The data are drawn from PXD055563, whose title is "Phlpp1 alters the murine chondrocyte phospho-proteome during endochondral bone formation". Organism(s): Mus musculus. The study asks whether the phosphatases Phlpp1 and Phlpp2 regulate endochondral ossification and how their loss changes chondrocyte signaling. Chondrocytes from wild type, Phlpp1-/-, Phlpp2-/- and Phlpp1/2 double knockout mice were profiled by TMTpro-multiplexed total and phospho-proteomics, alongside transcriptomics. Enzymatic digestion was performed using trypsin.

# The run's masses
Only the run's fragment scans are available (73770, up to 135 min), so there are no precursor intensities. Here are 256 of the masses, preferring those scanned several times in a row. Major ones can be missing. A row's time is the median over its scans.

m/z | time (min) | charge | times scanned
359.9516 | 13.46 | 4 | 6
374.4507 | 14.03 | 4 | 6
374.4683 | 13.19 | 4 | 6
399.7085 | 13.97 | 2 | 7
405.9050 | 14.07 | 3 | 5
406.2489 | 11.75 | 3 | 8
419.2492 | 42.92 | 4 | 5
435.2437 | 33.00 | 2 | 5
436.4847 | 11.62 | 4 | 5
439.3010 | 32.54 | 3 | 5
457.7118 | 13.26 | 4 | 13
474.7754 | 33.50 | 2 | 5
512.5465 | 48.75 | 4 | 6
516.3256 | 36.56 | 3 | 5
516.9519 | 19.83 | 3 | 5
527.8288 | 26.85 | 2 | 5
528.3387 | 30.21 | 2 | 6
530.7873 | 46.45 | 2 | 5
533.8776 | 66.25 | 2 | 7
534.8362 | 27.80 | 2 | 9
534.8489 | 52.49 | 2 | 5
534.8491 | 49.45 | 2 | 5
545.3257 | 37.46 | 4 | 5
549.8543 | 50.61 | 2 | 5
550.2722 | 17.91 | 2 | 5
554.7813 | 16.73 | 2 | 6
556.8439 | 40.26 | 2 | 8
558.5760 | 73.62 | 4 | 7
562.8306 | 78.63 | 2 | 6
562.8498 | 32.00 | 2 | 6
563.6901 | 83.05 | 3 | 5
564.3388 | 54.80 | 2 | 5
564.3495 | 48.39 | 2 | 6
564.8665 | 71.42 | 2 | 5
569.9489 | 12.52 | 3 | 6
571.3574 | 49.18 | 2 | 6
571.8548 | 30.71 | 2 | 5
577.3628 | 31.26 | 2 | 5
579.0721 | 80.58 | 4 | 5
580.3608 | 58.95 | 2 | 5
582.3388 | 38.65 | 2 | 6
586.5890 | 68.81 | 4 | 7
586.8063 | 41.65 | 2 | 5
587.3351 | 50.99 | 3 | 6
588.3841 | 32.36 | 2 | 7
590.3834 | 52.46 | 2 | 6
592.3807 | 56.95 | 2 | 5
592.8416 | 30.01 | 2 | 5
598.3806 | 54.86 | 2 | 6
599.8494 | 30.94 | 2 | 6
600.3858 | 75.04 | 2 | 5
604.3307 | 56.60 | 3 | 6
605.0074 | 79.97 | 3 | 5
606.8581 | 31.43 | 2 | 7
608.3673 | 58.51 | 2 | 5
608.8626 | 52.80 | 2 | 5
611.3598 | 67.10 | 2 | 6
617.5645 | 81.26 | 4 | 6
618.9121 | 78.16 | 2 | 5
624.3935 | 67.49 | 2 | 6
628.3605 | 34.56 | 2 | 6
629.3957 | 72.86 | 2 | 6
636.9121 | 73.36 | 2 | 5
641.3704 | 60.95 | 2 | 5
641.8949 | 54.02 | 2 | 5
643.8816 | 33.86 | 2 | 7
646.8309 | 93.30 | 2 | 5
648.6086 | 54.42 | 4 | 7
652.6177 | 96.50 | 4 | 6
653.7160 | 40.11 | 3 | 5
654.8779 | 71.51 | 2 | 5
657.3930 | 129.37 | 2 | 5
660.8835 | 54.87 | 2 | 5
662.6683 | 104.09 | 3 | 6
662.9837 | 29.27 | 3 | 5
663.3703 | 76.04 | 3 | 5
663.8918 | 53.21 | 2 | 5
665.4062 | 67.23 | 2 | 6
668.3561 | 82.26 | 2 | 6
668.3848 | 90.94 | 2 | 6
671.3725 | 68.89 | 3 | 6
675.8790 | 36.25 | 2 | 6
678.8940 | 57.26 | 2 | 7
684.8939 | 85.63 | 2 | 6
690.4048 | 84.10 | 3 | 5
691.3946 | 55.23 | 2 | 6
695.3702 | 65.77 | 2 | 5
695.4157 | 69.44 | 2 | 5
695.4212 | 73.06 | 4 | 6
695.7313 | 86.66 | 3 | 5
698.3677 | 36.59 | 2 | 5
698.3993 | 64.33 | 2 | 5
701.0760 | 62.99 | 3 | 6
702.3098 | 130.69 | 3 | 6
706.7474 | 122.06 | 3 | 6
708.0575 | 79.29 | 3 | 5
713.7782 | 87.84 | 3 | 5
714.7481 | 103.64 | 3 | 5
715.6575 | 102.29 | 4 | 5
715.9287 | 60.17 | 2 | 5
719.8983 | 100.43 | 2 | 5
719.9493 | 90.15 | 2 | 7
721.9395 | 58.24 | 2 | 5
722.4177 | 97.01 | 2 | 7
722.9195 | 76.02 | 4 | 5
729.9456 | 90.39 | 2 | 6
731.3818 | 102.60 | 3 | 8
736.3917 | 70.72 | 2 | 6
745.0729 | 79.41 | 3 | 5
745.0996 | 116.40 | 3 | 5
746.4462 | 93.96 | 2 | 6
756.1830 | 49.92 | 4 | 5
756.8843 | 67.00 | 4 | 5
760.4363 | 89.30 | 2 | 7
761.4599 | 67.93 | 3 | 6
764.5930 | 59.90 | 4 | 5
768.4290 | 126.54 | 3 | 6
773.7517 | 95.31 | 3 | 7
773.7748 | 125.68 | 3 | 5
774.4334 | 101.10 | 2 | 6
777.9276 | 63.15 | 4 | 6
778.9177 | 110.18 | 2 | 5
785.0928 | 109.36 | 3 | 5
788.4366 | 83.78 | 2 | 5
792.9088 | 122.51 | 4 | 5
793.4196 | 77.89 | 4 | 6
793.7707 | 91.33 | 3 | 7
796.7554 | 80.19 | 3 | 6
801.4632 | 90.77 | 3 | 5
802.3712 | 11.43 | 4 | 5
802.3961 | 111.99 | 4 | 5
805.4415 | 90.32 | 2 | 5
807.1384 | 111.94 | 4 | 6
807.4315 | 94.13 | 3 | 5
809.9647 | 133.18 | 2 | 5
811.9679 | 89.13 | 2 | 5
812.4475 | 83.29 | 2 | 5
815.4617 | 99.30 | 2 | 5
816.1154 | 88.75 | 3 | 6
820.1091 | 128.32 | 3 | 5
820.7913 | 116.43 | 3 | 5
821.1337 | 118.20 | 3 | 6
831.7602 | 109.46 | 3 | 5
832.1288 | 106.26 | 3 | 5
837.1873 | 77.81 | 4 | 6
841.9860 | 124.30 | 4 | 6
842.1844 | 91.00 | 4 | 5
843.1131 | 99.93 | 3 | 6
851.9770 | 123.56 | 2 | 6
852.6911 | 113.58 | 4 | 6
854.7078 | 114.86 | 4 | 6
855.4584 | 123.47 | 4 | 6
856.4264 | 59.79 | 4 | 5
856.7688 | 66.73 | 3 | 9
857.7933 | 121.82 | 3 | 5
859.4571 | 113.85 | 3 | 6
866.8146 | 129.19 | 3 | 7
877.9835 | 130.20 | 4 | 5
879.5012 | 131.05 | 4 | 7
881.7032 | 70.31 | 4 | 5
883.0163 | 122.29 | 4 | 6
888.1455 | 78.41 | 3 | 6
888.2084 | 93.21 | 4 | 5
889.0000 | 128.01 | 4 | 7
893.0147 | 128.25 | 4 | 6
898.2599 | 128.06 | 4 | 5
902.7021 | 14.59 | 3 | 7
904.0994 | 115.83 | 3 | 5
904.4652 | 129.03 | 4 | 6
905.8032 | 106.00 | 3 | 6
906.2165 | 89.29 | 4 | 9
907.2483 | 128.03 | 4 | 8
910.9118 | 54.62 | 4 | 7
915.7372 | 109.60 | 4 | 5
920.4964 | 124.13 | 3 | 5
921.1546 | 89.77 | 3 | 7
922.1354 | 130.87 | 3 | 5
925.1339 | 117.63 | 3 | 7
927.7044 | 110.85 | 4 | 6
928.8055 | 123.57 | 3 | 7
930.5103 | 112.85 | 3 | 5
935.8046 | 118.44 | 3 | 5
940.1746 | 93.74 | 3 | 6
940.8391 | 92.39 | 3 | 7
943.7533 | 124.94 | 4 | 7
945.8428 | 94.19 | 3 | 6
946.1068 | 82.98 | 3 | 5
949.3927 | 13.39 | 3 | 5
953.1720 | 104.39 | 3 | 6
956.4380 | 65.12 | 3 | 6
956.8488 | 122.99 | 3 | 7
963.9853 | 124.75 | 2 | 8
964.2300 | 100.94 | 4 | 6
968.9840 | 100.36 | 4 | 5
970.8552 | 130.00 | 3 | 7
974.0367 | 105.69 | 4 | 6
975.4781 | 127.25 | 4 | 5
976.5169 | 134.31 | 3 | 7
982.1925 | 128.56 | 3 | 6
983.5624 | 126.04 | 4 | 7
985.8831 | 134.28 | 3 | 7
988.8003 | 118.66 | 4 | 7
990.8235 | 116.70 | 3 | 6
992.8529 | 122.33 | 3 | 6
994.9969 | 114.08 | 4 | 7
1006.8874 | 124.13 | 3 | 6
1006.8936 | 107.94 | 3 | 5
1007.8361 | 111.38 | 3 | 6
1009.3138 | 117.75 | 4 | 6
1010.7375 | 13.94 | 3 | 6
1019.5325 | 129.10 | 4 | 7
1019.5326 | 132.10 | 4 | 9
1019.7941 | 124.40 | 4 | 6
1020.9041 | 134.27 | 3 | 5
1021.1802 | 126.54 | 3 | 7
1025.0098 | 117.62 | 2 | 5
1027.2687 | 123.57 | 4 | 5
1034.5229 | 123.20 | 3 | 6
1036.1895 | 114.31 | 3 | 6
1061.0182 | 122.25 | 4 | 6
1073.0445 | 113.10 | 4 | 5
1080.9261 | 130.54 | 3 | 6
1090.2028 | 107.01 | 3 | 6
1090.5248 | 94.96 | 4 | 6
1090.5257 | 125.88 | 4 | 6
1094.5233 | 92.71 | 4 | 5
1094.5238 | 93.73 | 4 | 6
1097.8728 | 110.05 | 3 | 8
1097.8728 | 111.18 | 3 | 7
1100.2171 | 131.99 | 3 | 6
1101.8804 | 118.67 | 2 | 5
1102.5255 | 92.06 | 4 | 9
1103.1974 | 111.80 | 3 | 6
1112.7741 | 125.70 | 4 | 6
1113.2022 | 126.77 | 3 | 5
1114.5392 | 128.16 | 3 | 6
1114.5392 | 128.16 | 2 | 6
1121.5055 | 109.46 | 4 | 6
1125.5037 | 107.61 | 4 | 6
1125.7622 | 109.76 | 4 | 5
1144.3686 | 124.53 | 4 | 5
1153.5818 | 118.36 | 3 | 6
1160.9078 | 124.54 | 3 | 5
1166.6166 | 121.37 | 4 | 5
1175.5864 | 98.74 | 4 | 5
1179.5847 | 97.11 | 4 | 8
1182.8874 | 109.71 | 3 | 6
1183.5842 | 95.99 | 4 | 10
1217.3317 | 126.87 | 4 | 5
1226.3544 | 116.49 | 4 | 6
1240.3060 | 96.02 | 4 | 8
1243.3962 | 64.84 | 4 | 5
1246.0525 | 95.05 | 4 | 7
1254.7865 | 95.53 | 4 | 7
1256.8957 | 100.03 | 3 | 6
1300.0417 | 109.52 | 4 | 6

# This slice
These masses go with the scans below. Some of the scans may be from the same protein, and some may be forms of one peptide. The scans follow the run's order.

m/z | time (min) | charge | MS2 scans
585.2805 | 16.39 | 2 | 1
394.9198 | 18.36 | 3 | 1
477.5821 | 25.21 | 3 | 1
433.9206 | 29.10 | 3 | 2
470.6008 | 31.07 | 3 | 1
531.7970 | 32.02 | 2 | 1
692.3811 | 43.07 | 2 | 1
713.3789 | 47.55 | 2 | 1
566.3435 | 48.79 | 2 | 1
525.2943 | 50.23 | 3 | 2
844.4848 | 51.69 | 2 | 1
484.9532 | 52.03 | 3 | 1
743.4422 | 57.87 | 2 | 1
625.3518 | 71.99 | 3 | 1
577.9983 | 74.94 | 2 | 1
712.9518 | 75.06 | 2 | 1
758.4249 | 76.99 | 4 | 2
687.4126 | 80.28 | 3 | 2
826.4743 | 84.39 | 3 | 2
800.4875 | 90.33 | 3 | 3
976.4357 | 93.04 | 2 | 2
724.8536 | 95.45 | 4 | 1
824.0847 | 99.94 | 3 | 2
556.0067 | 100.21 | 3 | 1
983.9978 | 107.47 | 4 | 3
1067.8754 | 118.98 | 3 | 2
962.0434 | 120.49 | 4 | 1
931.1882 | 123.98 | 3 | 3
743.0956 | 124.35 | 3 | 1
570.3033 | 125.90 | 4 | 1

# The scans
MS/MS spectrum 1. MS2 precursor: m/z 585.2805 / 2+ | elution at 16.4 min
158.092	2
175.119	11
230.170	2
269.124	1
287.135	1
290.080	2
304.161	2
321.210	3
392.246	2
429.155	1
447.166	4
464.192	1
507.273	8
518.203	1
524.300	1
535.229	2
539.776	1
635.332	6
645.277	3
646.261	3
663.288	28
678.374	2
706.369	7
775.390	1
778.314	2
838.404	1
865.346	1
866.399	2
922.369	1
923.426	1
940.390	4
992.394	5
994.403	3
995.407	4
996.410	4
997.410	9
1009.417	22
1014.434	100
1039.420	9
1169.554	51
ID: (tmtpro)-SDQAC(cam)ER [almost certain, 99%]
Peak annotations: y1 +R = 175.119, y2 +E = 304.161, y3 +C(cam) = 464.192, y4 +A = 535.229, y5 +Q = 663.288, y6 +D = 778.314, b1 +(tmtpro)-S = 392.246, b2 +D = 507.273, b3 +Q = 635.332, b4 +A = 706.369, b5 +C(cam) = 866.399, y1-17 = 158.092, y2-17 = 287.135, y3-17 = 447.166, y4-17 = 518.203, y5-18 = 645.277, y5-17 = 646.261, a4 = 678.374, a5 = 838.404, p = 1169.554

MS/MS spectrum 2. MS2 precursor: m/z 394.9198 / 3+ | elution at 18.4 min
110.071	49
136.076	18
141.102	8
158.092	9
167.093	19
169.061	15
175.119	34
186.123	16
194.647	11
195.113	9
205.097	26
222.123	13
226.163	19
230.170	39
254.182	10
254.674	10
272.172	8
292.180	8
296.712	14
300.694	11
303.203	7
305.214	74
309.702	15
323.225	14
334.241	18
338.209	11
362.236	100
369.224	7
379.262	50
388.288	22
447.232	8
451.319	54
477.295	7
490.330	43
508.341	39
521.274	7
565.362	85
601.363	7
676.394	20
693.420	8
ID: K(tmtpro)GGAGGK(tmtpro) [less likely, 30%]
Peak annotations: y1 +K(tmtpro) = 451.319, y1(2+) = 226.163, y2 +G = 508.341, y2(2+) = 254.674, y3 +G = 565.362, y5 +GA = 693.420, b2 +K(tmtpro)G = 490.330, b4(2+) +GA = 309.702, b5(2+) +G = 338.209, y5-17 = 676.394, b4-17 = 601.363, b4-18(2+) = 300.694, intact tag = 305.214

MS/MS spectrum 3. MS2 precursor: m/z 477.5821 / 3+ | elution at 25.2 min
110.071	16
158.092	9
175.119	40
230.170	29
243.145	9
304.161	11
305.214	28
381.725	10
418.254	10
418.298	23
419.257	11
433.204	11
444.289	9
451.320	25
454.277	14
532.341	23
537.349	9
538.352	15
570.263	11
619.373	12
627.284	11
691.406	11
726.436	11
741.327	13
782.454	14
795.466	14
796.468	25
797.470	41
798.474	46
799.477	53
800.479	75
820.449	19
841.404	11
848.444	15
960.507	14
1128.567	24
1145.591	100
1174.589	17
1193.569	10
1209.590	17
ID: (tmtpro)-LNSANGHEER [almost certain, 99%]
Peak annotations: y1 +R = 175.119, y2 +E = 304.161, y3 +E = 433.204, y4 +H = 570.263, y5 +G = 627.284, y6 +N = 741.327, b1 +(tmtpro)-L = 418.298, b2 +N = 532.341, b3 +S = 619.373, y1-17 = 158.092, immonium H = 110.071, intact tag = 305.214

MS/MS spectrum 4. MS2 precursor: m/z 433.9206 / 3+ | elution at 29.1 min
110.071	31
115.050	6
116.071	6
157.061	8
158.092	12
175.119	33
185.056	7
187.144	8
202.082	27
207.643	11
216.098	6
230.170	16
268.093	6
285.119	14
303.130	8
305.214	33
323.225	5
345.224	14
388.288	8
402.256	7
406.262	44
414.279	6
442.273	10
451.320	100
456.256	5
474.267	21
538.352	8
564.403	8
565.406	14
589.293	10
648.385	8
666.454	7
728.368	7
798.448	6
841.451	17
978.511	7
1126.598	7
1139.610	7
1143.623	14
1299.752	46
ID: (tmtpro)-HLRDEGLR [highly likely, 95%]
Peak annotations: y1 +R = 175.119, y3 +GL = 345.224, y4 +E = 474.267, y5 +D = 589.293, b1 +(tmtpro)-H = 442.273, y1-17 = 158.092, y4-18 = 456.256, y6-17 = 728.368, y7-17 = 841.451, a1 = 414.279, p = 1299.752, immonium H = 110.071, intact tag = 305.214

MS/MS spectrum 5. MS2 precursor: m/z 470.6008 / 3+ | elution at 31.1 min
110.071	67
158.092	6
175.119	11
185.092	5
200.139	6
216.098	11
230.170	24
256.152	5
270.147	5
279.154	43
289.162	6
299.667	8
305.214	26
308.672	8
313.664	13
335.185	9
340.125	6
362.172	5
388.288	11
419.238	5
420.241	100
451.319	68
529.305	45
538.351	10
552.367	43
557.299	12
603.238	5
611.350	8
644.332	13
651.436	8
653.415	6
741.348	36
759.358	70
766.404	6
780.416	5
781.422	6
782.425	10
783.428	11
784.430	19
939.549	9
ID: (tmtpro)-DHSDVTK(tmtpro) [almost certain, 99%]
Peak annotations: y1 +K(tmtpro) = 451.319, y2 +T = 552.367, y3 +V = 651.436, b1 +(tmtpro)-D = 420.241, b2 +H = 557.299, b2(2+) = 279.154, b3 +S = 644.332, b4 +D = 759.358, b2-18(2+) = 270.147, b3-18(2+) = 313.664, b4-18 = 741.348, a2 = 529.305, int. HSD = 340.125, immonium H = 110.071, intact tag = 305.214

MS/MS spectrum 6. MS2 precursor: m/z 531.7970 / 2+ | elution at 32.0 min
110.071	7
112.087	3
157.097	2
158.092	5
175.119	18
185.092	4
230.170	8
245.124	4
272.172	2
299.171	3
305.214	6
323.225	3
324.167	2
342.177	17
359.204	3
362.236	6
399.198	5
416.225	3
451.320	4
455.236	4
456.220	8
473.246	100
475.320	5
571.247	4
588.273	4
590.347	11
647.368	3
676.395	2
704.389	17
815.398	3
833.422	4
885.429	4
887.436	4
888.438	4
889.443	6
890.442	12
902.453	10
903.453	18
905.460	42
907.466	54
ID: (tmtpro)-GIN(deam)GGPSR [almost certain, 99%]
Peak annotations: y1 +R = 175.119, y3 +PS = 359.204, y4 +G = 416.225, y5 +G = 473.246, y6 +N(deam) = 588.273, b1 +(tmtpro)-G = 362.236, b2 +I = 475.320, b3 +N(deam) = 590.347, b4 +G = 647.368, b5 +G = 704.389, y1-17 = 158.092, y2-17 = 245.124, y3-17 = 342.177, y4-17 = 399.198, y5-18 = 455.236, y5-17 = 456.220, y6-17 = 571.247, a5 = 676.395, int. PS-28 = 157.097, int. PS = 185.092, immonium R-17 = 112.087, intact tag = 305.214

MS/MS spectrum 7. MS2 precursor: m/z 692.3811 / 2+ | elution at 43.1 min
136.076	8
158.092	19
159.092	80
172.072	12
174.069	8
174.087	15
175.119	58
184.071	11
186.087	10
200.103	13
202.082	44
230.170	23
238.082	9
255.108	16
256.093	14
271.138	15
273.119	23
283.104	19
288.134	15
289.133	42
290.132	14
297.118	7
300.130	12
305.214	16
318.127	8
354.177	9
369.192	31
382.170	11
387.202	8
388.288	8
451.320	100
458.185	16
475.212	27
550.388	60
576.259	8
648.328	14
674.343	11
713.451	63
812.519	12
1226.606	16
ID: NSAQGNVYVK(tmtpro) [almost certain, 99%]
Peak annotations: y1 +K(tmtpro) = 451.320, y2 +V = 550.388, y3 +Y = 713.451, y4 +V = 812.519, b2 +NS = 202.082, b3 +A = 273.119, b2-18 = 184.071, b3-18 = 255.108, b3-17 = 256.093, a2 = 174.087, int. QG-28 = 158.092, int. GN = 172.072, int. QG = 186.087, int. AQ = 200.103, int. GNV = 271.138, int. QGN = 300.130, immonium Y = 136.076, intact tag = 305.214

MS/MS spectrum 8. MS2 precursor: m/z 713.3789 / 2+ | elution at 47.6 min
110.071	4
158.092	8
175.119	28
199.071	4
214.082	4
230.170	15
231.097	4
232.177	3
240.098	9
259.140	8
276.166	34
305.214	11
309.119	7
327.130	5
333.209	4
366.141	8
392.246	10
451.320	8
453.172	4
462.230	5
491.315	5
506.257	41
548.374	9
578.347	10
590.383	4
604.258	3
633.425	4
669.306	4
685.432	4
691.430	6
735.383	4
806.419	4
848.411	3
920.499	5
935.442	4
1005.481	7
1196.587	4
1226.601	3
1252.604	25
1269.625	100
ID: (tmtpro)-SVSLNDTETR [almost certain, 99%]
Peak annotations: y1 +R = 175.119, y2 +T = 276.166, y4 +TE = 506.257, y7 +LND = 848.411, y8 +S = 935.442, b1 +(tmtpro)-S = 392.246, b2 +V = 491.315, b3 +S = 578.347, b4 +L = 691.430, b6 +ND = 920.499, y1-17 = 158.092, y2-17 = 259.140, y5-17 = 604.258, intact tag = 305.214

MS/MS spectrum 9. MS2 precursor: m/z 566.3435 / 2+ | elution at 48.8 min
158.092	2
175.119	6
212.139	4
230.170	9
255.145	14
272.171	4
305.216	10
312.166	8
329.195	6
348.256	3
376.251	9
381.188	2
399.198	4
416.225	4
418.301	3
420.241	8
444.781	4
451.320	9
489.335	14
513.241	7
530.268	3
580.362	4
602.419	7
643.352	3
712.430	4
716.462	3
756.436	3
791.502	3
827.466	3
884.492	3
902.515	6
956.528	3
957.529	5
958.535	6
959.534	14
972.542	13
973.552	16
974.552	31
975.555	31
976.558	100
ID: (tmtpro)-AIINSGPR [almost certain, 99%]
Peak annotations: y1 +R = 175.119, y2 +P = 272.171, y3 +G = 329.195, y4 +S = 416.225, y5 +N = 530.268, y6 +I = 643.352, y7 +I = 756.436, b1 +(tmtpro)-A = 376.251, b2 +I = 489.335, b3 +I = 602.419, b4 +N = 716.462, y1-17 = 158.092, y2-17 = 255.145, y3-17 = 312.166, y4-17 = 399.198, y5-17 = 513.241, a1 = 348.256, intact tag = 305.216

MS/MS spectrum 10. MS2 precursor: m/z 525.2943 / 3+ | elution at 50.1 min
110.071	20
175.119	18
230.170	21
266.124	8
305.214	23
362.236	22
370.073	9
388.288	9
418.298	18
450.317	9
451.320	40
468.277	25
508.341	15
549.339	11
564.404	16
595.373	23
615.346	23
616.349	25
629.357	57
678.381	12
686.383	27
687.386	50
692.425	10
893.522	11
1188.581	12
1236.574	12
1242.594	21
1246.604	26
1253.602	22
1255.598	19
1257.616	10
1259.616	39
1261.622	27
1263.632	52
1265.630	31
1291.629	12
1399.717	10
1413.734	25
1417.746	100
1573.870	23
ID: (tmtpro)-LMEEC(cam)K(tmtpro)R [highly likely, 90%]
Peak annotations: y1 +R = 175.119, b1 +(tmtpro)-L = 418.298, b2 +M = 549.339, b3 +E = 678.381, p = 1573.870, intact tag = 305.214

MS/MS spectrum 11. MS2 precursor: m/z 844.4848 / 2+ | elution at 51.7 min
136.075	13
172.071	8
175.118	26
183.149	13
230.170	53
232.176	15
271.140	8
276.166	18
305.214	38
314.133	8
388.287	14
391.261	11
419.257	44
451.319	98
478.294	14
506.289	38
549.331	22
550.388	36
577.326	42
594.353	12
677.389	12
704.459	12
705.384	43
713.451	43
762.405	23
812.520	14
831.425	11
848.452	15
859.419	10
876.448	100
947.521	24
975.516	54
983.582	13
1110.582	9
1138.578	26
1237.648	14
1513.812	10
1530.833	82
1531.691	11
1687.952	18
Against scan 7, the neutral mass is about 304.21 Da heavier. Recurring here: scan 7's y1, y2, y3 and y4. Shifted by that mass: scan 7's b2 to 506.289, b3 to 577.326.
ID: (tmtpro)-NSAQGNVYVK(tmtpro) [almost certain, 99%]
Peak annotations: y1 +K(tmtpro) = 451.319, y2 +V = 550.388, y3 +Y = 713.451, y4 +V = 812.520, y6 +GN = 983.582, b1 +(tmtpro)-N = 419.257, b2 +S = 506.289, b3 +A = 577.326, b4 +Q = 705.384, b5 +G = 762.405, b6 +N = 876.448, b7 +V = 975.516, b8 +Y = 1138.578, b9 +V = 1237.648, b6-17 = 859.419, a1 = 391.261, a2 = 478.294, a3 = 549.331, a4 = 677.389, a6 = 848.452, a7 = 947.521, a8 = 1110.582, p = 1687.952, int. GN = 172.071, int. GNV = 271.140, immonium Y = 136.075, intact tag = 305.214

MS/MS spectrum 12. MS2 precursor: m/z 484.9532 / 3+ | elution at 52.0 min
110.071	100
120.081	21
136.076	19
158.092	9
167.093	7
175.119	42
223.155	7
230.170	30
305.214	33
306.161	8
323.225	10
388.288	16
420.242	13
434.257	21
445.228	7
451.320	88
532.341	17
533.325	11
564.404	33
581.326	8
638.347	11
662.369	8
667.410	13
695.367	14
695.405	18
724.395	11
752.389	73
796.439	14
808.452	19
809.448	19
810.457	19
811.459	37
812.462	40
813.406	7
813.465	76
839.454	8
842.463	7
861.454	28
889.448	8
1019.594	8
ID: (tmtpro)-EFGGGHIK(tmtpro) [almost certain, 99%]
Peak annotations: y1 +K(tmtpro) = 451.320, y2 +I = 564.404, y7 = 1019.594, b1 +(tmtpro)-E = 434.257, b2 +F = 581.326, b3 +G = 638.347, b4 +G = 695.367, b5 +G = 752.389, b6 +H = 889.448, b6(2+) = 445.228, a5 = 724.395, a6 = 861.454, immonium H = 110.071, immonium F = 120.081, intact tag = 305.214

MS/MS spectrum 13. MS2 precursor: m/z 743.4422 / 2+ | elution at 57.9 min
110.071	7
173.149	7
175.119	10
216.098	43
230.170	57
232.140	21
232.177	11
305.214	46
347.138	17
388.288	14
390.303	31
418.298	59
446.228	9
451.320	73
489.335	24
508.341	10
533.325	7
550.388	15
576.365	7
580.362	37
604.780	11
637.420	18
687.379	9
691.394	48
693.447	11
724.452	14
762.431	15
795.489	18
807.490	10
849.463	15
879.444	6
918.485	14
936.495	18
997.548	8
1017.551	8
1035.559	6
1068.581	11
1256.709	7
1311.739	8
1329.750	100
ID: (tmtpro)-LASDASSVK(tmtpro) [almost certain, 99%]
Peak annotations: y1 +K(tmtpro) = 451.320, y2 +V = 550.388, y3 +S = 637.420, y4 +S = 724.452, y5 +A = 795.489, y7 +SD = 997.548, y8 +A = 1068.581, b1 +(tmtpro)-L = 418.298, b2 +A = 489.335, b3 +S = 576.365, b4 +D = 691.394, b5 +A = 762.431, b6 +S = 849.463, b7 +S = 936.495, b8 +V = 1035.559, b7-18 = 918.485, b8-18 = 1017.551, a1 = 390.303, intact tag = 305.214

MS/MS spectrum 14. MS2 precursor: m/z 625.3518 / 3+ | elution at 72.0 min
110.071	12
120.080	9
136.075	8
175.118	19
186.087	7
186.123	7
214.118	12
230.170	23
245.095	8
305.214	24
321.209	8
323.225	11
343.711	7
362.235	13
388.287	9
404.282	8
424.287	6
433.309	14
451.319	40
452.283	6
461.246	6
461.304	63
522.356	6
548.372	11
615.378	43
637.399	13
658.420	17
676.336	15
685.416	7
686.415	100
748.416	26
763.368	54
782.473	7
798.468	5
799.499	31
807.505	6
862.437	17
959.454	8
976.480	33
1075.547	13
ID: (tmtpro)-GVPGAIVNVSSQASQR [almost certain, 99%]
Peak annotations: y1 +R = 175.118, y4 +ASQ = 461.246, y6 +SQ = 676.336, y7 +S = 763.368, y8 +V = 862.437, y9 +N = 976.480, y10 +V = 1075.547, b1 +(tmtpro)-G = 362.235, b2 +V = 461.304, b4 +PG = 615.378, b5 +A = 686.415, b6 +I = 799.499, y9-17 = 959.454, a2 = 433.309, a5 = 658.420, int. VN-28 = 186.123, int. VN = 214.118, intact tag = 305.214

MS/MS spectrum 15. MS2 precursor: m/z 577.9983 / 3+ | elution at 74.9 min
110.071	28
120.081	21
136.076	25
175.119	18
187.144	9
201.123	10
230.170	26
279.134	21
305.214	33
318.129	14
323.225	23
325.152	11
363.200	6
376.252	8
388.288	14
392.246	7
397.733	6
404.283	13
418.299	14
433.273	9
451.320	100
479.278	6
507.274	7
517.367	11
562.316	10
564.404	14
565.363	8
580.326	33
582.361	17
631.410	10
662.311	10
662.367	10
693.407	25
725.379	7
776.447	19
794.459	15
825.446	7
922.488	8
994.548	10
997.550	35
ID: (tmtpro)-SSTITIDQMK(tmtpro) [almost certain, 99%]
Peak annotations: y1 +K(tmtpro) = 451.320, y2 +M = 582.361, y4 +DQ = 825.446, b1 +(tmtpro)-S = 392.246, b2 +S = 479.278, b3 +T = 580.326, b4 +I = 693.407, b5 +T = 794.459, y9-17(2+) = 662.367, b3-18 = 562.316, b5-18 = 776.447, intact tag = 305.214

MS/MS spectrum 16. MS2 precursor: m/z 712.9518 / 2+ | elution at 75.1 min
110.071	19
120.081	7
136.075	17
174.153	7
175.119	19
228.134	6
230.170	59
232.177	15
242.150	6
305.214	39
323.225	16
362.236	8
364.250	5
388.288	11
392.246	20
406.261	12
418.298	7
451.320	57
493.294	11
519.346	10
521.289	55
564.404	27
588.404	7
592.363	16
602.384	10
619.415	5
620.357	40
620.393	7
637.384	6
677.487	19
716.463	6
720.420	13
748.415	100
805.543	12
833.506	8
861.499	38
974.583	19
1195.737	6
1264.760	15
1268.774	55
ID: (tmtpro)-SEVQILK(tmtpro) [more likely than not, 65%] / (tmtpro)-SEVQLLK(tmtpro) [less likely, 35%]
Peak annotations (first sequence): y1 +K(tmtpro) = 451.320, y2 +L = 564.404, y3 +I = 677.487, y4 +Q = 805.543, b1 +(tmtpro)-S = 392.246, b2 +E = 521.289, b3 +V = 620.357, b4 +Q = 748.415, b5 +I = 861.499, b6 +L = 974.583, a1 = 364.250, a2 = 493.294, a3 = 592.363, a4 = 720.420, a5 = 833.506, int. VQ = 228.134, int. QI = 242.150, intact tag = 305.214

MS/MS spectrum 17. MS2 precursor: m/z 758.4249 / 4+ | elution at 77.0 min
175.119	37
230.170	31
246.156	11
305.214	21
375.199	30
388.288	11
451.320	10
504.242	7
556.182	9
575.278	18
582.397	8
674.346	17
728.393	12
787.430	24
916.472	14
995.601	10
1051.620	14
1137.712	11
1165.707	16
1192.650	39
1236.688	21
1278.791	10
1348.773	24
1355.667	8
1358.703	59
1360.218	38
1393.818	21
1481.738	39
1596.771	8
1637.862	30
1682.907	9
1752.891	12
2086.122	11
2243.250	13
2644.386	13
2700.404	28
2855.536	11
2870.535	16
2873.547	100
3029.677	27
ID: (tmtpro)-K(tmtpro)EEGIIDSSDK(tmtpro)EIVAEAER [almost certain, 99%]
Peak annotations: y1 +R = 175.119, y3 +AE = 375.199, y4 +E = 504.242, y5 +A = 575.278, y6 +V = 674.346, y7 +I = 787.430, y8 +E = 916.472, y9 +K(tmtpro) = 1348.773, y12 +SSD = 1637.862, y13 +D = 1752.891, b3 +(tmtpro)-K(tmtpro)EE = 995.601, b5 +GI = 1165.707, b6 +I = 1278.791, b7 +D = 1393.818, b10 +SSD = 1682.907, a5 = 1137.712, intact tag = 305.214

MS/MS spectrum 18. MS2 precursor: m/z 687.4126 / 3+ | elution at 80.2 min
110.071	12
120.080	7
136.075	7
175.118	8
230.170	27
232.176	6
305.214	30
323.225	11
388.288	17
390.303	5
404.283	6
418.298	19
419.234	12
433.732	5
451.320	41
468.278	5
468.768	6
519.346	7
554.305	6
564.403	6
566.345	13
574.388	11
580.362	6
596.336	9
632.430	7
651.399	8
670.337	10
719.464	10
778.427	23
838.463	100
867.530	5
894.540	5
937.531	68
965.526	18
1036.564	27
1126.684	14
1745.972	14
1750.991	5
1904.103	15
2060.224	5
ID: (tmtpro)-LTLSMK(tmtpro)PDDK(tmtpro) [almost certain, 99%]
Peak annotations: y1 +K(tmtpro) = 451.320, y2 +D = 566.345, y4 +PD = 778.427, b1 +(tmtpro)-L = 418.298, b2 +T = 519.346, b3 +L = 632.430, b4 +S = 719.464, a1 = 390.303, p = 2060.224, intact tag = 305.214

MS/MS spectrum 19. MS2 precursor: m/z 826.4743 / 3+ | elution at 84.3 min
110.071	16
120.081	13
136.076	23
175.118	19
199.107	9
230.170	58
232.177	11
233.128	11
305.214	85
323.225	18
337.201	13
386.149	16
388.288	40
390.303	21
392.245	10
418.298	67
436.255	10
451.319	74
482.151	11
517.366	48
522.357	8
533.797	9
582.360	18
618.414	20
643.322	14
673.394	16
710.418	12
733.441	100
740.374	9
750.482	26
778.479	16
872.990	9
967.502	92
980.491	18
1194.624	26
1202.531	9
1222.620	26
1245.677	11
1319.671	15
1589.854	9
ID: (tmtpro)-LVTDPTFK(tmtpro)PC(cam)QMK(tmtpro) [almost certain, 99%]
Peak annotations: y1 +K(tmtpro) = 451.319, y2 +M = 582.360, y3 +Q = 710.418, y5 +PC(cam) = 967.502, y9(2+) = 872.990, b1 +(tmtpro)-L = 418.298, b2 +V = 517.366, b3 +T = 618.414, b4 +D = 733.441, a1 = 390.303, int. PT = 199.107, int. PC(cam)Q = 386.149, int. PTFK(tmtpro) = 778.479, immonium F = 120.081, intact tag = 305.214

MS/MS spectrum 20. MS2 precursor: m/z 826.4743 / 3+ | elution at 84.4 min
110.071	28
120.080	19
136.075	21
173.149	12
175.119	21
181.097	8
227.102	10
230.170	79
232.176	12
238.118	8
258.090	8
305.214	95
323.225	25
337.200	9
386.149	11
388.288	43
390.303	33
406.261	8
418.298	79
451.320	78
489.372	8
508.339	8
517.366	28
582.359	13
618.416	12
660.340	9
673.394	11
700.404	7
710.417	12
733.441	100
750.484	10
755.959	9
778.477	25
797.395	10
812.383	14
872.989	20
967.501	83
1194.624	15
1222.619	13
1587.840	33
Same precursor as scan 19 and at about the same time. Shared peaks include that scan's b2, b3, b4, y1, y2, y3, y5 and y9(2+).
ID: (tmtpro)-LVTDPTFK(tmtpro)PC(cam)QMK(tmtpro) [almost certain, 99%]
Peak annotations: y1 +K(tmtpro) = 451.320, y2 +M = 582.359, y3 +Q = 710.417, y5 +PC(cam) = 967.501, y6(2+) +K(tmtpro) = 700.404, y9(2+) +PTF = 872.989, b1 +(tmtpro)-L = 418.298, b2 +V = 517.366, b3 +T = 618.416, b4 +D = 733.441, b8(2+) = 755.959, a1 = 390.303, a2 = 489.372, int. PC(cam) = 258.090, int. PC(cam)Q = 386.149, int. PTFK(tmtpro) = 778.477, immonium F = 120.080, intact tag = 305.214

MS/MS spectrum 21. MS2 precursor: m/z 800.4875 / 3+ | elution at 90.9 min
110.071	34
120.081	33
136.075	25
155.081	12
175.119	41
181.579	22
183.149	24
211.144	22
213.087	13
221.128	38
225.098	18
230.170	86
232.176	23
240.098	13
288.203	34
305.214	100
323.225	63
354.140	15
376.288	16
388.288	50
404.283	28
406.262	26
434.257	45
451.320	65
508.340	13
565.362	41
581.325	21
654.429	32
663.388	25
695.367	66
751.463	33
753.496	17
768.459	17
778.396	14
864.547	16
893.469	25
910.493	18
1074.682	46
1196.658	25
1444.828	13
ID: (tmtpro)-EFNPTK(tmtpro)PLLSVNK(tmtpro) [almost certain, 99%]
Peak annotations: y1 +K(tmtpro) = 451.320, y2 +N = 565.362, y4 +SV = 751.463, y5 +L = 864.547, y7 +PL = 1074.682, b1 +(tmtpro)-E = 434.257, b2 +F = 581.325, b3 +N = 695.367, b5 +PT = 893.469, b6(2+) +K(tmtpro) = 663.388, b8(2+) +PL = 768.459, a1 = 406.262, immonium F = 120.081, intact tag = 305.214

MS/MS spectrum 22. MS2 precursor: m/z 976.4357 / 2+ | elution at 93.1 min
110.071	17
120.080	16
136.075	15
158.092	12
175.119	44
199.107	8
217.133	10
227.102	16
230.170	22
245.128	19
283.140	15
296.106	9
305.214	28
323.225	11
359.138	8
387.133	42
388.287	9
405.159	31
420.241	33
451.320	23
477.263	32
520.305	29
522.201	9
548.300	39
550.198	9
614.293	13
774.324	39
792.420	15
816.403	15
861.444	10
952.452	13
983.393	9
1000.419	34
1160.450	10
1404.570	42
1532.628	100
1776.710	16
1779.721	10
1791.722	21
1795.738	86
ID: (tmtpro)-DGAPFC(cam)PEC(cam)YFER [almost certain, 99%]
Peak annotations: y1 +R = 175.119, y4 +YFE = 614.293, y5 +C(cam) = 774.324, y7 +PE = 1000.419, y8 +C(cam) = 1160.450, y10 +PF = 1404.570, y12 +GA = 1532.628, b1 +(tmtpro)-D = 420.241, b2 +G = 477.263, b3 +A = 548.300, b5 +PF = 792.420, b6 +C(cam) = 952.452, y1-17 = 158.092, y7-17 = 983.393, a3 = 520.305, int. PE-28 = 199.107, int. PF-28 = 217.133, int. PE = 227.102, int. PF = 245.128, int. C(cam)PE = 387.133, int. PFC(cam) = 405.159, int. PEC(cam)Y = 550.198, immonium F = 120.080, immonium Y = 136.075, intact tag = 305.214

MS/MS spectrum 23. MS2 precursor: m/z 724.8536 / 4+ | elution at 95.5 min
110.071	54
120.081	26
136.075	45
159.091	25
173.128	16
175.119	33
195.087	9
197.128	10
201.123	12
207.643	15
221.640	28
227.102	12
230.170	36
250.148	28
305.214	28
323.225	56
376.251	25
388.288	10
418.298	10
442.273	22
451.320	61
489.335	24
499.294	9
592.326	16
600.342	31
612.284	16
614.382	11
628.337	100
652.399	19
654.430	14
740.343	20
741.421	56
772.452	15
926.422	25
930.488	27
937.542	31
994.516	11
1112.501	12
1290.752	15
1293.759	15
ID: (tmtpro)-HGELITVLDDSDANWWQGENHR [highly likely, 90%]
Peak annotations: y1 +R = 175.119, y5 = 612.284, y6 +Q = 740.343, y7 +W = 926.422, y8 +W = 1112.501, b1 +(tmtpro)-H = 442.273, b1(2+) = 221.640, b2 +G = 499.294, b2(2+) = 250.148, b3 +E = 628.337, b4 +L = 741.421, b6-18 = 937.542, a3 = 600.342, int. TV-28 = 173.128, int. TV = 201.123, immonium H = 110.071, immonium W = 159.091, intact tag = 305.214

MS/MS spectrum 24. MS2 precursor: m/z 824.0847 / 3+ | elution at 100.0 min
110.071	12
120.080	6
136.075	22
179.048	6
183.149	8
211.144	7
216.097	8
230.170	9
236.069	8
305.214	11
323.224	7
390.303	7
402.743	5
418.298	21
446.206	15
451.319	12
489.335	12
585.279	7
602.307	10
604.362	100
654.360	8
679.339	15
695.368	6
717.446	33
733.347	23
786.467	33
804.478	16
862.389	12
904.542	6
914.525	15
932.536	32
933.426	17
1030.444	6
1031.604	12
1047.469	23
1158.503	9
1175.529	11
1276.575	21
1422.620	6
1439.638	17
ID: (tmtpro)-IADISQVYTQNAEMRPLGC(cam) [almost certain, 99%]
Peak annotations: y1 +C(cam) = 179.048, y2 +G = 236.069, y4 +PL = 446.206, y5 +R = 602.307, y6 +M = 733.347, y7 +E = 862.389, y8 +A = 933.426, y9 +N = 1047.469, y10 +Q = 1175.529, y11 +T = 1276.575, y12 +Y = 1439.638, b1 +(tmtpro)-I = 418.298, b2 +A = 489.335, b3 +D = 604.362, b4 +I = 717.446, b5 +S = 804.478, b6 +Q = 932.536, b7 +V = 1031.604, y5-17 = 585.279, y9-17 = 1030.444, y10-17 = 1158.503, y12-17 = 1422.620, b5-18 = 786.467, b6-18 = 914.525, a1 = 390.303, a6 = 904.542, int. PL-28 = 183.149, int. PL = 211.144, int. SQ = 216.097, immonium Y = 136.075, intact tag = 305.214

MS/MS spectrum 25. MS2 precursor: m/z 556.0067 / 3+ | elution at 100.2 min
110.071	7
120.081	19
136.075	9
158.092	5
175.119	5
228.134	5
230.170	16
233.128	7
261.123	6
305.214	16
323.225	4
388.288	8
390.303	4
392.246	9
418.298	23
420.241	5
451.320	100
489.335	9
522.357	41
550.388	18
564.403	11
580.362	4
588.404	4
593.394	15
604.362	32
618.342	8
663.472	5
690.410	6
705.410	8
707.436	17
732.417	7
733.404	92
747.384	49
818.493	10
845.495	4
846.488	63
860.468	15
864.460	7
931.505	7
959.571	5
ID: (tmtpro)-LADELINAAK(tmtpro) [almost certain, 99%]
Peak annotations: y1 +K(tmtpro) = 451.320, y2 +A = 522.357, y3 +A = 593.394, y4 +N = 707.436, b1 +(tmtpro)-L = 418.298, b2 +A = 489.335, b3 +D = 604.362, b4 +E = 733.404, b5 +L = 846.488, b6 +I = 959.571, y4-17 = 690.410, a1 = 390.303, a4 = 705.410, a5 = 818.493, int. IN = 228.134, intact tag = 305.214

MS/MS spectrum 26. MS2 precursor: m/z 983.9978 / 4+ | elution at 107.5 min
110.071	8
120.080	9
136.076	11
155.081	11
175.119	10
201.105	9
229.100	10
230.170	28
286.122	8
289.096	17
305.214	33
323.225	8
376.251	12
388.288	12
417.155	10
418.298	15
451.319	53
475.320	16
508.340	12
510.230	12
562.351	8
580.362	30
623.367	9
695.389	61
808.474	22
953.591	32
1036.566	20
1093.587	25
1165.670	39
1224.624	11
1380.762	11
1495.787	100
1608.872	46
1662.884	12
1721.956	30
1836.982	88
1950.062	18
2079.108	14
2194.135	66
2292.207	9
ID: (tmtpro)-ESK(tmtpro)PDSQDLLDLEDVC(cam)QQMGPMIDEK(tmtpro) [almost certain, 99%]
Peak annotations: y1 +K(tmtpro) = 451.319, y2 +E = 580.362, y3 +D = 695.389, y4 +I = 808.474, y6 +PM = 1036.566, y7 +G = 1093.587, y8 +M = 1224.624, b3 +(tmtpro)-ESK(tmtpro) = 953.591, b5 +PD = 1165.670, b7 +SQ = 1380.762, b8 +D = 1495.787, b9 +L = 1608.872, b10 +L = 1721.956, b11 +D = 1836.982, b12 +L = 1950.062, b13 +E = 2079.108, b14 +D = 2194.135, y2-18 = 562.351, int. GP = 155.081, int. PM-28 = 201.105, int. PM = 229.100, int. MGP = 286.122, int. C(cam)Q = 289.096, int. C(cam)QQ = 417.155, intact tag = 305.214

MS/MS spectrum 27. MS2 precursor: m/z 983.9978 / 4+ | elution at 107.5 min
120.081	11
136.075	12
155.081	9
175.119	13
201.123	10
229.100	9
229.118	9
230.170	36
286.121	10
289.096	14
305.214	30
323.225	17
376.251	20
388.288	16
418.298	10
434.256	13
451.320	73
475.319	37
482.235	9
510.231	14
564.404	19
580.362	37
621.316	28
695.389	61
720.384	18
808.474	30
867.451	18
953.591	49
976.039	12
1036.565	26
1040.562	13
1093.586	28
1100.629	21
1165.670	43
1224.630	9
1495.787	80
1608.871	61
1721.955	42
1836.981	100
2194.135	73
The same precursor as scan 26 and at about the same time. Shared peaks include scan 26's b14, y1, y2, y3, y4, y6, y7 and y8.
ID: (tmtpro)-ESK(tmtpro)PDSQDLLDLEDVC(cam)QQMGPMIDEK(tmtpro) [almost certain, 99%]
Peak annotations: y1 +K(tmtpro) = 451.320, y2 +E = 580.362, y3 +D = 695.389, y4 +I = 808.474, y6 +PM = 1036.565, y7 +G = 1093.586, y8 +M = 1224.630, b1 +(tmtpro)-E = 434.256, b3 +SK(tmtpro) = 953.591, b5 +PD = 1165.670, b8 +SQD = 1495.787, b9 +L = 1608.871, b10 +L = 1721.955, b11 +D = 1836.981, b14 +LED = 2194.135, int. GP = 155.081, int. DL-28 = 201.123, int. PM = 229.100, int. DL = 229.118, int. MGP = 286.121, int. C(cam)Q = 289.096, intact tag = 305.214

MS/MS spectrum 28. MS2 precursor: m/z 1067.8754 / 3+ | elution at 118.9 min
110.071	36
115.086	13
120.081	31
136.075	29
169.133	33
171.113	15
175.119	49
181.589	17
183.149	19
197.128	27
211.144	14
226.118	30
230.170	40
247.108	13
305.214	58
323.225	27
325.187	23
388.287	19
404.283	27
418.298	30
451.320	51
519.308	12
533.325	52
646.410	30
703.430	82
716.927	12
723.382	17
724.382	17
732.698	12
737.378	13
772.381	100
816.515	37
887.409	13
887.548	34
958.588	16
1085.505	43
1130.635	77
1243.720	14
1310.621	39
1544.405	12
ID: (tmtpro)-LDIGLAAGDIPVQYC(cam)PQPTN(deam)GMVYFR at M+1 [highly likely, 90%]
Peak annotations: y1 +R = 175.119, y6 = 772.381, y7 +N(deam) = 887.409, y9 +PT = 1085.505, y11 +PQ = 1310.621, b1 +(tmtpro)-L = 418.298, b2 +D = 533.325, b3 +I = 646.410, b4 +G = 703.430, b5 +L = 816.515, b6 +A = 887.548, b7 +A = 958.588, b9 +GD = 1130.635, b10 +I = 1243.720, int. PV-28 = 169.133, int. IG = 171.113, int. IP-28 = 183.149, int. PV = 197.128, int. IP = 211.144, int. PQ = 226.118, int. PVQ = 325.187, immonium F = 120.081, immonium Y = 136.075, intact tag = 305.214

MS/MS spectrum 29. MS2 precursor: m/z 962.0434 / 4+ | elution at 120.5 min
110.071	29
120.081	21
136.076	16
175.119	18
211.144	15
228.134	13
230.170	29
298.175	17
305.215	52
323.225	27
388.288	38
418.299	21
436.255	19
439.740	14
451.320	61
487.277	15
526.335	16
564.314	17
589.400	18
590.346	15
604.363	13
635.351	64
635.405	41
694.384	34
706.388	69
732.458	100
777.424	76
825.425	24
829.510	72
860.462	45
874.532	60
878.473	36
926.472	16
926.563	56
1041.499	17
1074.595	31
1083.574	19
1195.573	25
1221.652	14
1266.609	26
ID: (tmtpro)-MQAAATLTEVAN(deam)GIESLGVK(tmtpro)PDLPPPPSK(tmtpro) [highly likely, 90%]
Peak annotations: y1 +K(tmtpro) = 451.320, y3 +PS = 635.405, y4 +P = 732.458, y5 +P = 829.510, y6 +P = 926.563, b1 +(tmtpro)-M = 436.255, b2 +Q = 564.314, b3 +A = 635.351, b4 +A = 706.388, b5 +A = 777.424, b6 +T = 878.473, b9 +LTE = 1221.652, b6-18 = 860.462, b8-18 = 1074.595, int. LP = 211.144, int. GVK(tmtpro) = 589.400, intact tag = 305.215

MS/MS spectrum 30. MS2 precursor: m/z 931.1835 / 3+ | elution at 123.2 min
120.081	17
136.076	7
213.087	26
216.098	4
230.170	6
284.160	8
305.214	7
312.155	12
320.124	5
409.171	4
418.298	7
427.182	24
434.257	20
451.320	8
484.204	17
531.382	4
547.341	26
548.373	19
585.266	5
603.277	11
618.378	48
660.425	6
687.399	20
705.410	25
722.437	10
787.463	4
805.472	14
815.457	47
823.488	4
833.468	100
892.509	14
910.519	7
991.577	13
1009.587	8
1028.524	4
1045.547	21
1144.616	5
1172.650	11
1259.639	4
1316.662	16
ID: (tmtpro)-IIEYSVYLAIQSSQASGEPK(tmtpro) [almost certain, 98%]
Peak annotations: y1 +K(tmtpro) = 451.320, y2 +P = 548.373, y6 = 892.509, b1 +(tmtpro)-I = 418.298, b2 +I = 531.382, b3 +E = 660.425, b4 +Y = 823.488, b5 +S = 910.519, b6 +V = 1009.587, b7 +Y = 1172.650, b4-18 = 805.472, b6-18 = 991.577, immonium Y = 136.076, intact tag = 305.214

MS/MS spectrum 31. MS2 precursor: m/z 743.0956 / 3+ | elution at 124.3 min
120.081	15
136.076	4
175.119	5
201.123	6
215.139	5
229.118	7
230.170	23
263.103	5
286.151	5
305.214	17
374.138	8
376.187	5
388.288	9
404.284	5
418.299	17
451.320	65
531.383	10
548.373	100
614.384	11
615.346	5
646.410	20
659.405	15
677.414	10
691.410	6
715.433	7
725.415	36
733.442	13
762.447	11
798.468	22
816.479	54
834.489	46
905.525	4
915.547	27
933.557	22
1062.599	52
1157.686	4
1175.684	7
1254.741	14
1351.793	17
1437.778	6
ID: (tmtpro)-LLDSTVELFDIEPK(tmtpro) [almost certain, 99%]
Peak annotations: y1 +K(tmtpro) = 451.320, y2 +P = 548.373, y3 +E = 677.414, y5 +DI = 905.525, b1 +(tmtpro)-L = 418.299, b2 +L = 531.383, b3 +D = 646.410, b4 +S = 733.442, b5 +T = 834.489, b6 +V = 933.557, b7 +E = 1062.599, b8 +L = 1175.684, b10 +FD = 1437.778, y3-18 = 659.405, b4-18 = 715.433, b5-18 = 816.479, b6-18 = 915.547, int. TV = 201.123, int. LD = 229.118, int. FD = 263.103, int. LFD = 376.187, immonium F = 120.081, intact tag = 305.214

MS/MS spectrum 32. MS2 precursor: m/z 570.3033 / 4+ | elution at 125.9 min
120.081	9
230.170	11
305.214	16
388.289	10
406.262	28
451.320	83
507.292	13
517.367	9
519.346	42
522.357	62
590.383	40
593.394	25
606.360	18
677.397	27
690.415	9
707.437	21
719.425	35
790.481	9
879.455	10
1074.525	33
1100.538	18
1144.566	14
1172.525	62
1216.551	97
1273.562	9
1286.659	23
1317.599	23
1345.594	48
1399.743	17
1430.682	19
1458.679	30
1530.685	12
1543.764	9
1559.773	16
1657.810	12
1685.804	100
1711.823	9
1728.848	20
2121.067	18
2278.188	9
Relative to scan 25, the neutral mass is about 612.19 Da heavier. Shared peaks include scan 25's y1, y2, y3 and y4. Moved by the same mass: scan 25's b3 to 1216.551 (b8 here), b4 to 1345.594 (b9 here), b5 to 1458.679 (b10 here).
ID: (tmtpro)-TIAEC(cam)LADELINAAK(tmtpro) with a calcium ion in place of two protons (+37.947 Da) (unlocalised) [highly likely, 90%]
Peak annotations: y1 +K(tmtpro) = 451.320, y2 +A = 522.357, y3 +A = 593.394, y4 +N = 707.437, y9 = 1286.659, y10 +L = 1399.743, y11 +C(cam) = 1559.773, b1 +(tmtpro)-T = 406.262, b2 +I = 519.346, b3 +A = 590.383, b4 +E = 719.425, b5 +C(cam) = 879.455, b8 +LAD(ca) = 1216.551, b9 +E = 1345.594, b10 +L = 1458.679, b12 +IN = 1685.804, y4-17 = 690.415, a9 = 1317.599, a10 = 1430.682, a12 = 1657.810, p = 2278.188, intact tag = 305.214

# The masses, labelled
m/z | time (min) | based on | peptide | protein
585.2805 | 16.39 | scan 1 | (tmtpro)-SDQAC(cam)ER | Pitrm1
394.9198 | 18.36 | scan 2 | K(tmtpro)GGAGGK(tmtpro) (only a guess) | Pdcd4, if the peptide is right
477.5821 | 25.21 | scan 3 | (tmtpro)-LNSANGHEER | Rbm39
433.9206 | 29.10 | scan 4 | (tmtpro)-HLRDEGLR | Vapa
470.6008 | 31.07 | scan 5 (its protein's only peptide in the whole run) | (tmtpro)-DHSDVTK(tmtpro) | Ccnl1 (rests on one peptide)
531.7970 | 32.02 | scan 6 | (tmtpro)-GIN(deam)GGPSR | Atxn2l
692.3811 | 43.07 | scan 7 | NSAQGNVYVK(tmtpro) | Rbm39
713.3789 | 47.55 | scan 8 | (tmtpro)-SVSLNDTETR | Vapa
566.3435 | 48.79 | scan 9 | (tmtpro)-AIINSGPR | Rps5
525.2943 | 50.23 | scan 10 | (tmtpro)-LMEEC(cam)K(tmtpro)R | Vapa
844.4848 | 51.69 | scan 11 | (tmtpro)-NSAQGNVYVK(tmtpro) | Rbm39
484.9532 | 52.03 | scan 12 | (tmtpro)-EFGGGHIK(tmtpro) | Twf2 (or a close relative)
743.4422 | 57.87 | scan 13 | (tmtpro)-LASDASSVK(tmtpro) | Abcb1b
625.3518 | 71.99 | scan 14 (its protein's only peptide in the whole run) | (tmtpro)-GVPGAIVNVSSQASQR | Dcxr (rests on one peptide)
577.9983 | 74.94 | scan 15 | (tmtpro)-SSTITIDQMK(tmtpro) | Pdcd4
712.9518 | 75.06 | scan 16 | (tmtpro)-SEVQILK(tmtpro) (I or L uncertain) | Abcb1b (or a close relative)
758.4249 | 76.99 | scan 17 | (tmtpro)-K(tmtpro)EEGIIDSSDK(tmtpro)EIVAEAER | Eif5
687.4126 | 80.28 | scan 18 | (tmtpro)-LTLSMK(tmtpro)PDDK(tmtpro) | Pitrm1
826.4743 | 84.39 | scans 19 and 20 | (tmtpro)-LVTDPTFK(tmtpro)PC(cam)QMK(tmtpro) | Pitrm1
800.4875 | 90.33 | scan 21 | (tmtpro)-EFNPTK(tmtpro)PLLSVNK(tmtpro) | Atxn2l
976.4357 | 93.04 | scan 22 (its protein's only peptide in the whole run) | (tmtpro)-DGAPFC(cam)PEC(cam)YFER | Tgfb1i1 (rests on one peptide)
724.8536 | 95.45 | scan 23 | (tmtpro)-HGELITVLDDSDANWWQGENHR | Stam2
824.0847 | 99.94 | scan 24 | (tmtpro)-IADISQVYTQNAEMRPLGC(cam) | Psma6
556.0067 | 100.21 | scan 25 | (tmtpro)-LADELINAAK(tmtpro) | Rps5
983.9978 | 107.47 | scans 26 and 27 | (tmtpro)-ESK(tmtpro)PDSQDLLDLEDVC(cam)QQMGPMIDEK(tmtpro) | Stam2
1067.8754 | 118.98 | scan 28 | (tmtpro)-LDIGLAAGDIPVQYC(cam)PQPTN(deam)GMVYFR at M+1 | Pitrm1
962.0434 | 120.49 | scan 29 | (tmtpro)-MQAAATLTEVAN(deam)GIESLGVK(tmtpro)PDLPPPPSK(tmtpro) | Hcfc1
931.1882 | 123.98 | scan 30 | (tmtpro)-IIEYSVYLAIQSSQASGEPK(tmtpro) | Hcfc1
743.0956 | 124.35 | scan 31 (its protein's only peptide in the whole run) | (tmtpro)-LLDSTVELFDIEPK(tmtpro) | Farp2 (rests on one peptide)
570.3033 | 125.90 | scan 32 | (tmtpro)-TIAEC(cam)LADELINAAK(tmtpro) with a calcium ion in place of two protons (+37.947 Da) (unlocalised) | Rps5

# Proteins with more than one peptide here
- Scans 1, 18, 19, 20 and 28: 4 peptides of Presequence protease, mitochondrial (Pitrm1, Q8K411). These scans cover residues 30-36, 500-509, 574-599 and 841-853 of its 1036 residues.
- Scans 3, 7 and 11: 2 peptides of RNA-binding protein 39 (Rbm39, Q8VH51). These scans cover residues 22-31 and 468-477 of its 530 residues.
- Scans 4, 8 and 10: 3 peptides of Vesicle-associated membrane protein-associated protein A (Vapa, Q9WV55). These scans cover residues 164-173, 175-181 and 195-202 of its 249 residues.
- Scans 6 and 21: 2 peptides of Ataxin-2-like protein (Atxn2l, Q7TQH0). These scans cover residues 398-405 and 668-680 of its 1049 residues.
- Scans 9, 25 and 32: 3 peptides of Small ribosomal subunit protein uS7 (Rps5, P97461). These scans cover residues 115-122 and 168-182 of its 204 residues.
- Scans 13 and 16: 2 peptides of ATP-dependent translocase ABCB1 (Abcb1b, P06795). These scans cover residues 404-410 and 816-824 of its 1276 residues. 1 of the peptides could also come from a close relative.
- Scans 23, 26 and 27: 2 peptides of Signal transducing adapter molecule 2 (Stam2, O88811). These scans cover residues 225-246 and 311-336 of its 523 residues.
- Scans 29 and 30: 2 peptides of Host cell factor 1 (Hcfc1, Q61191). These scans cover residues 1785-1813 and 1930-1949 of its 2045 residues.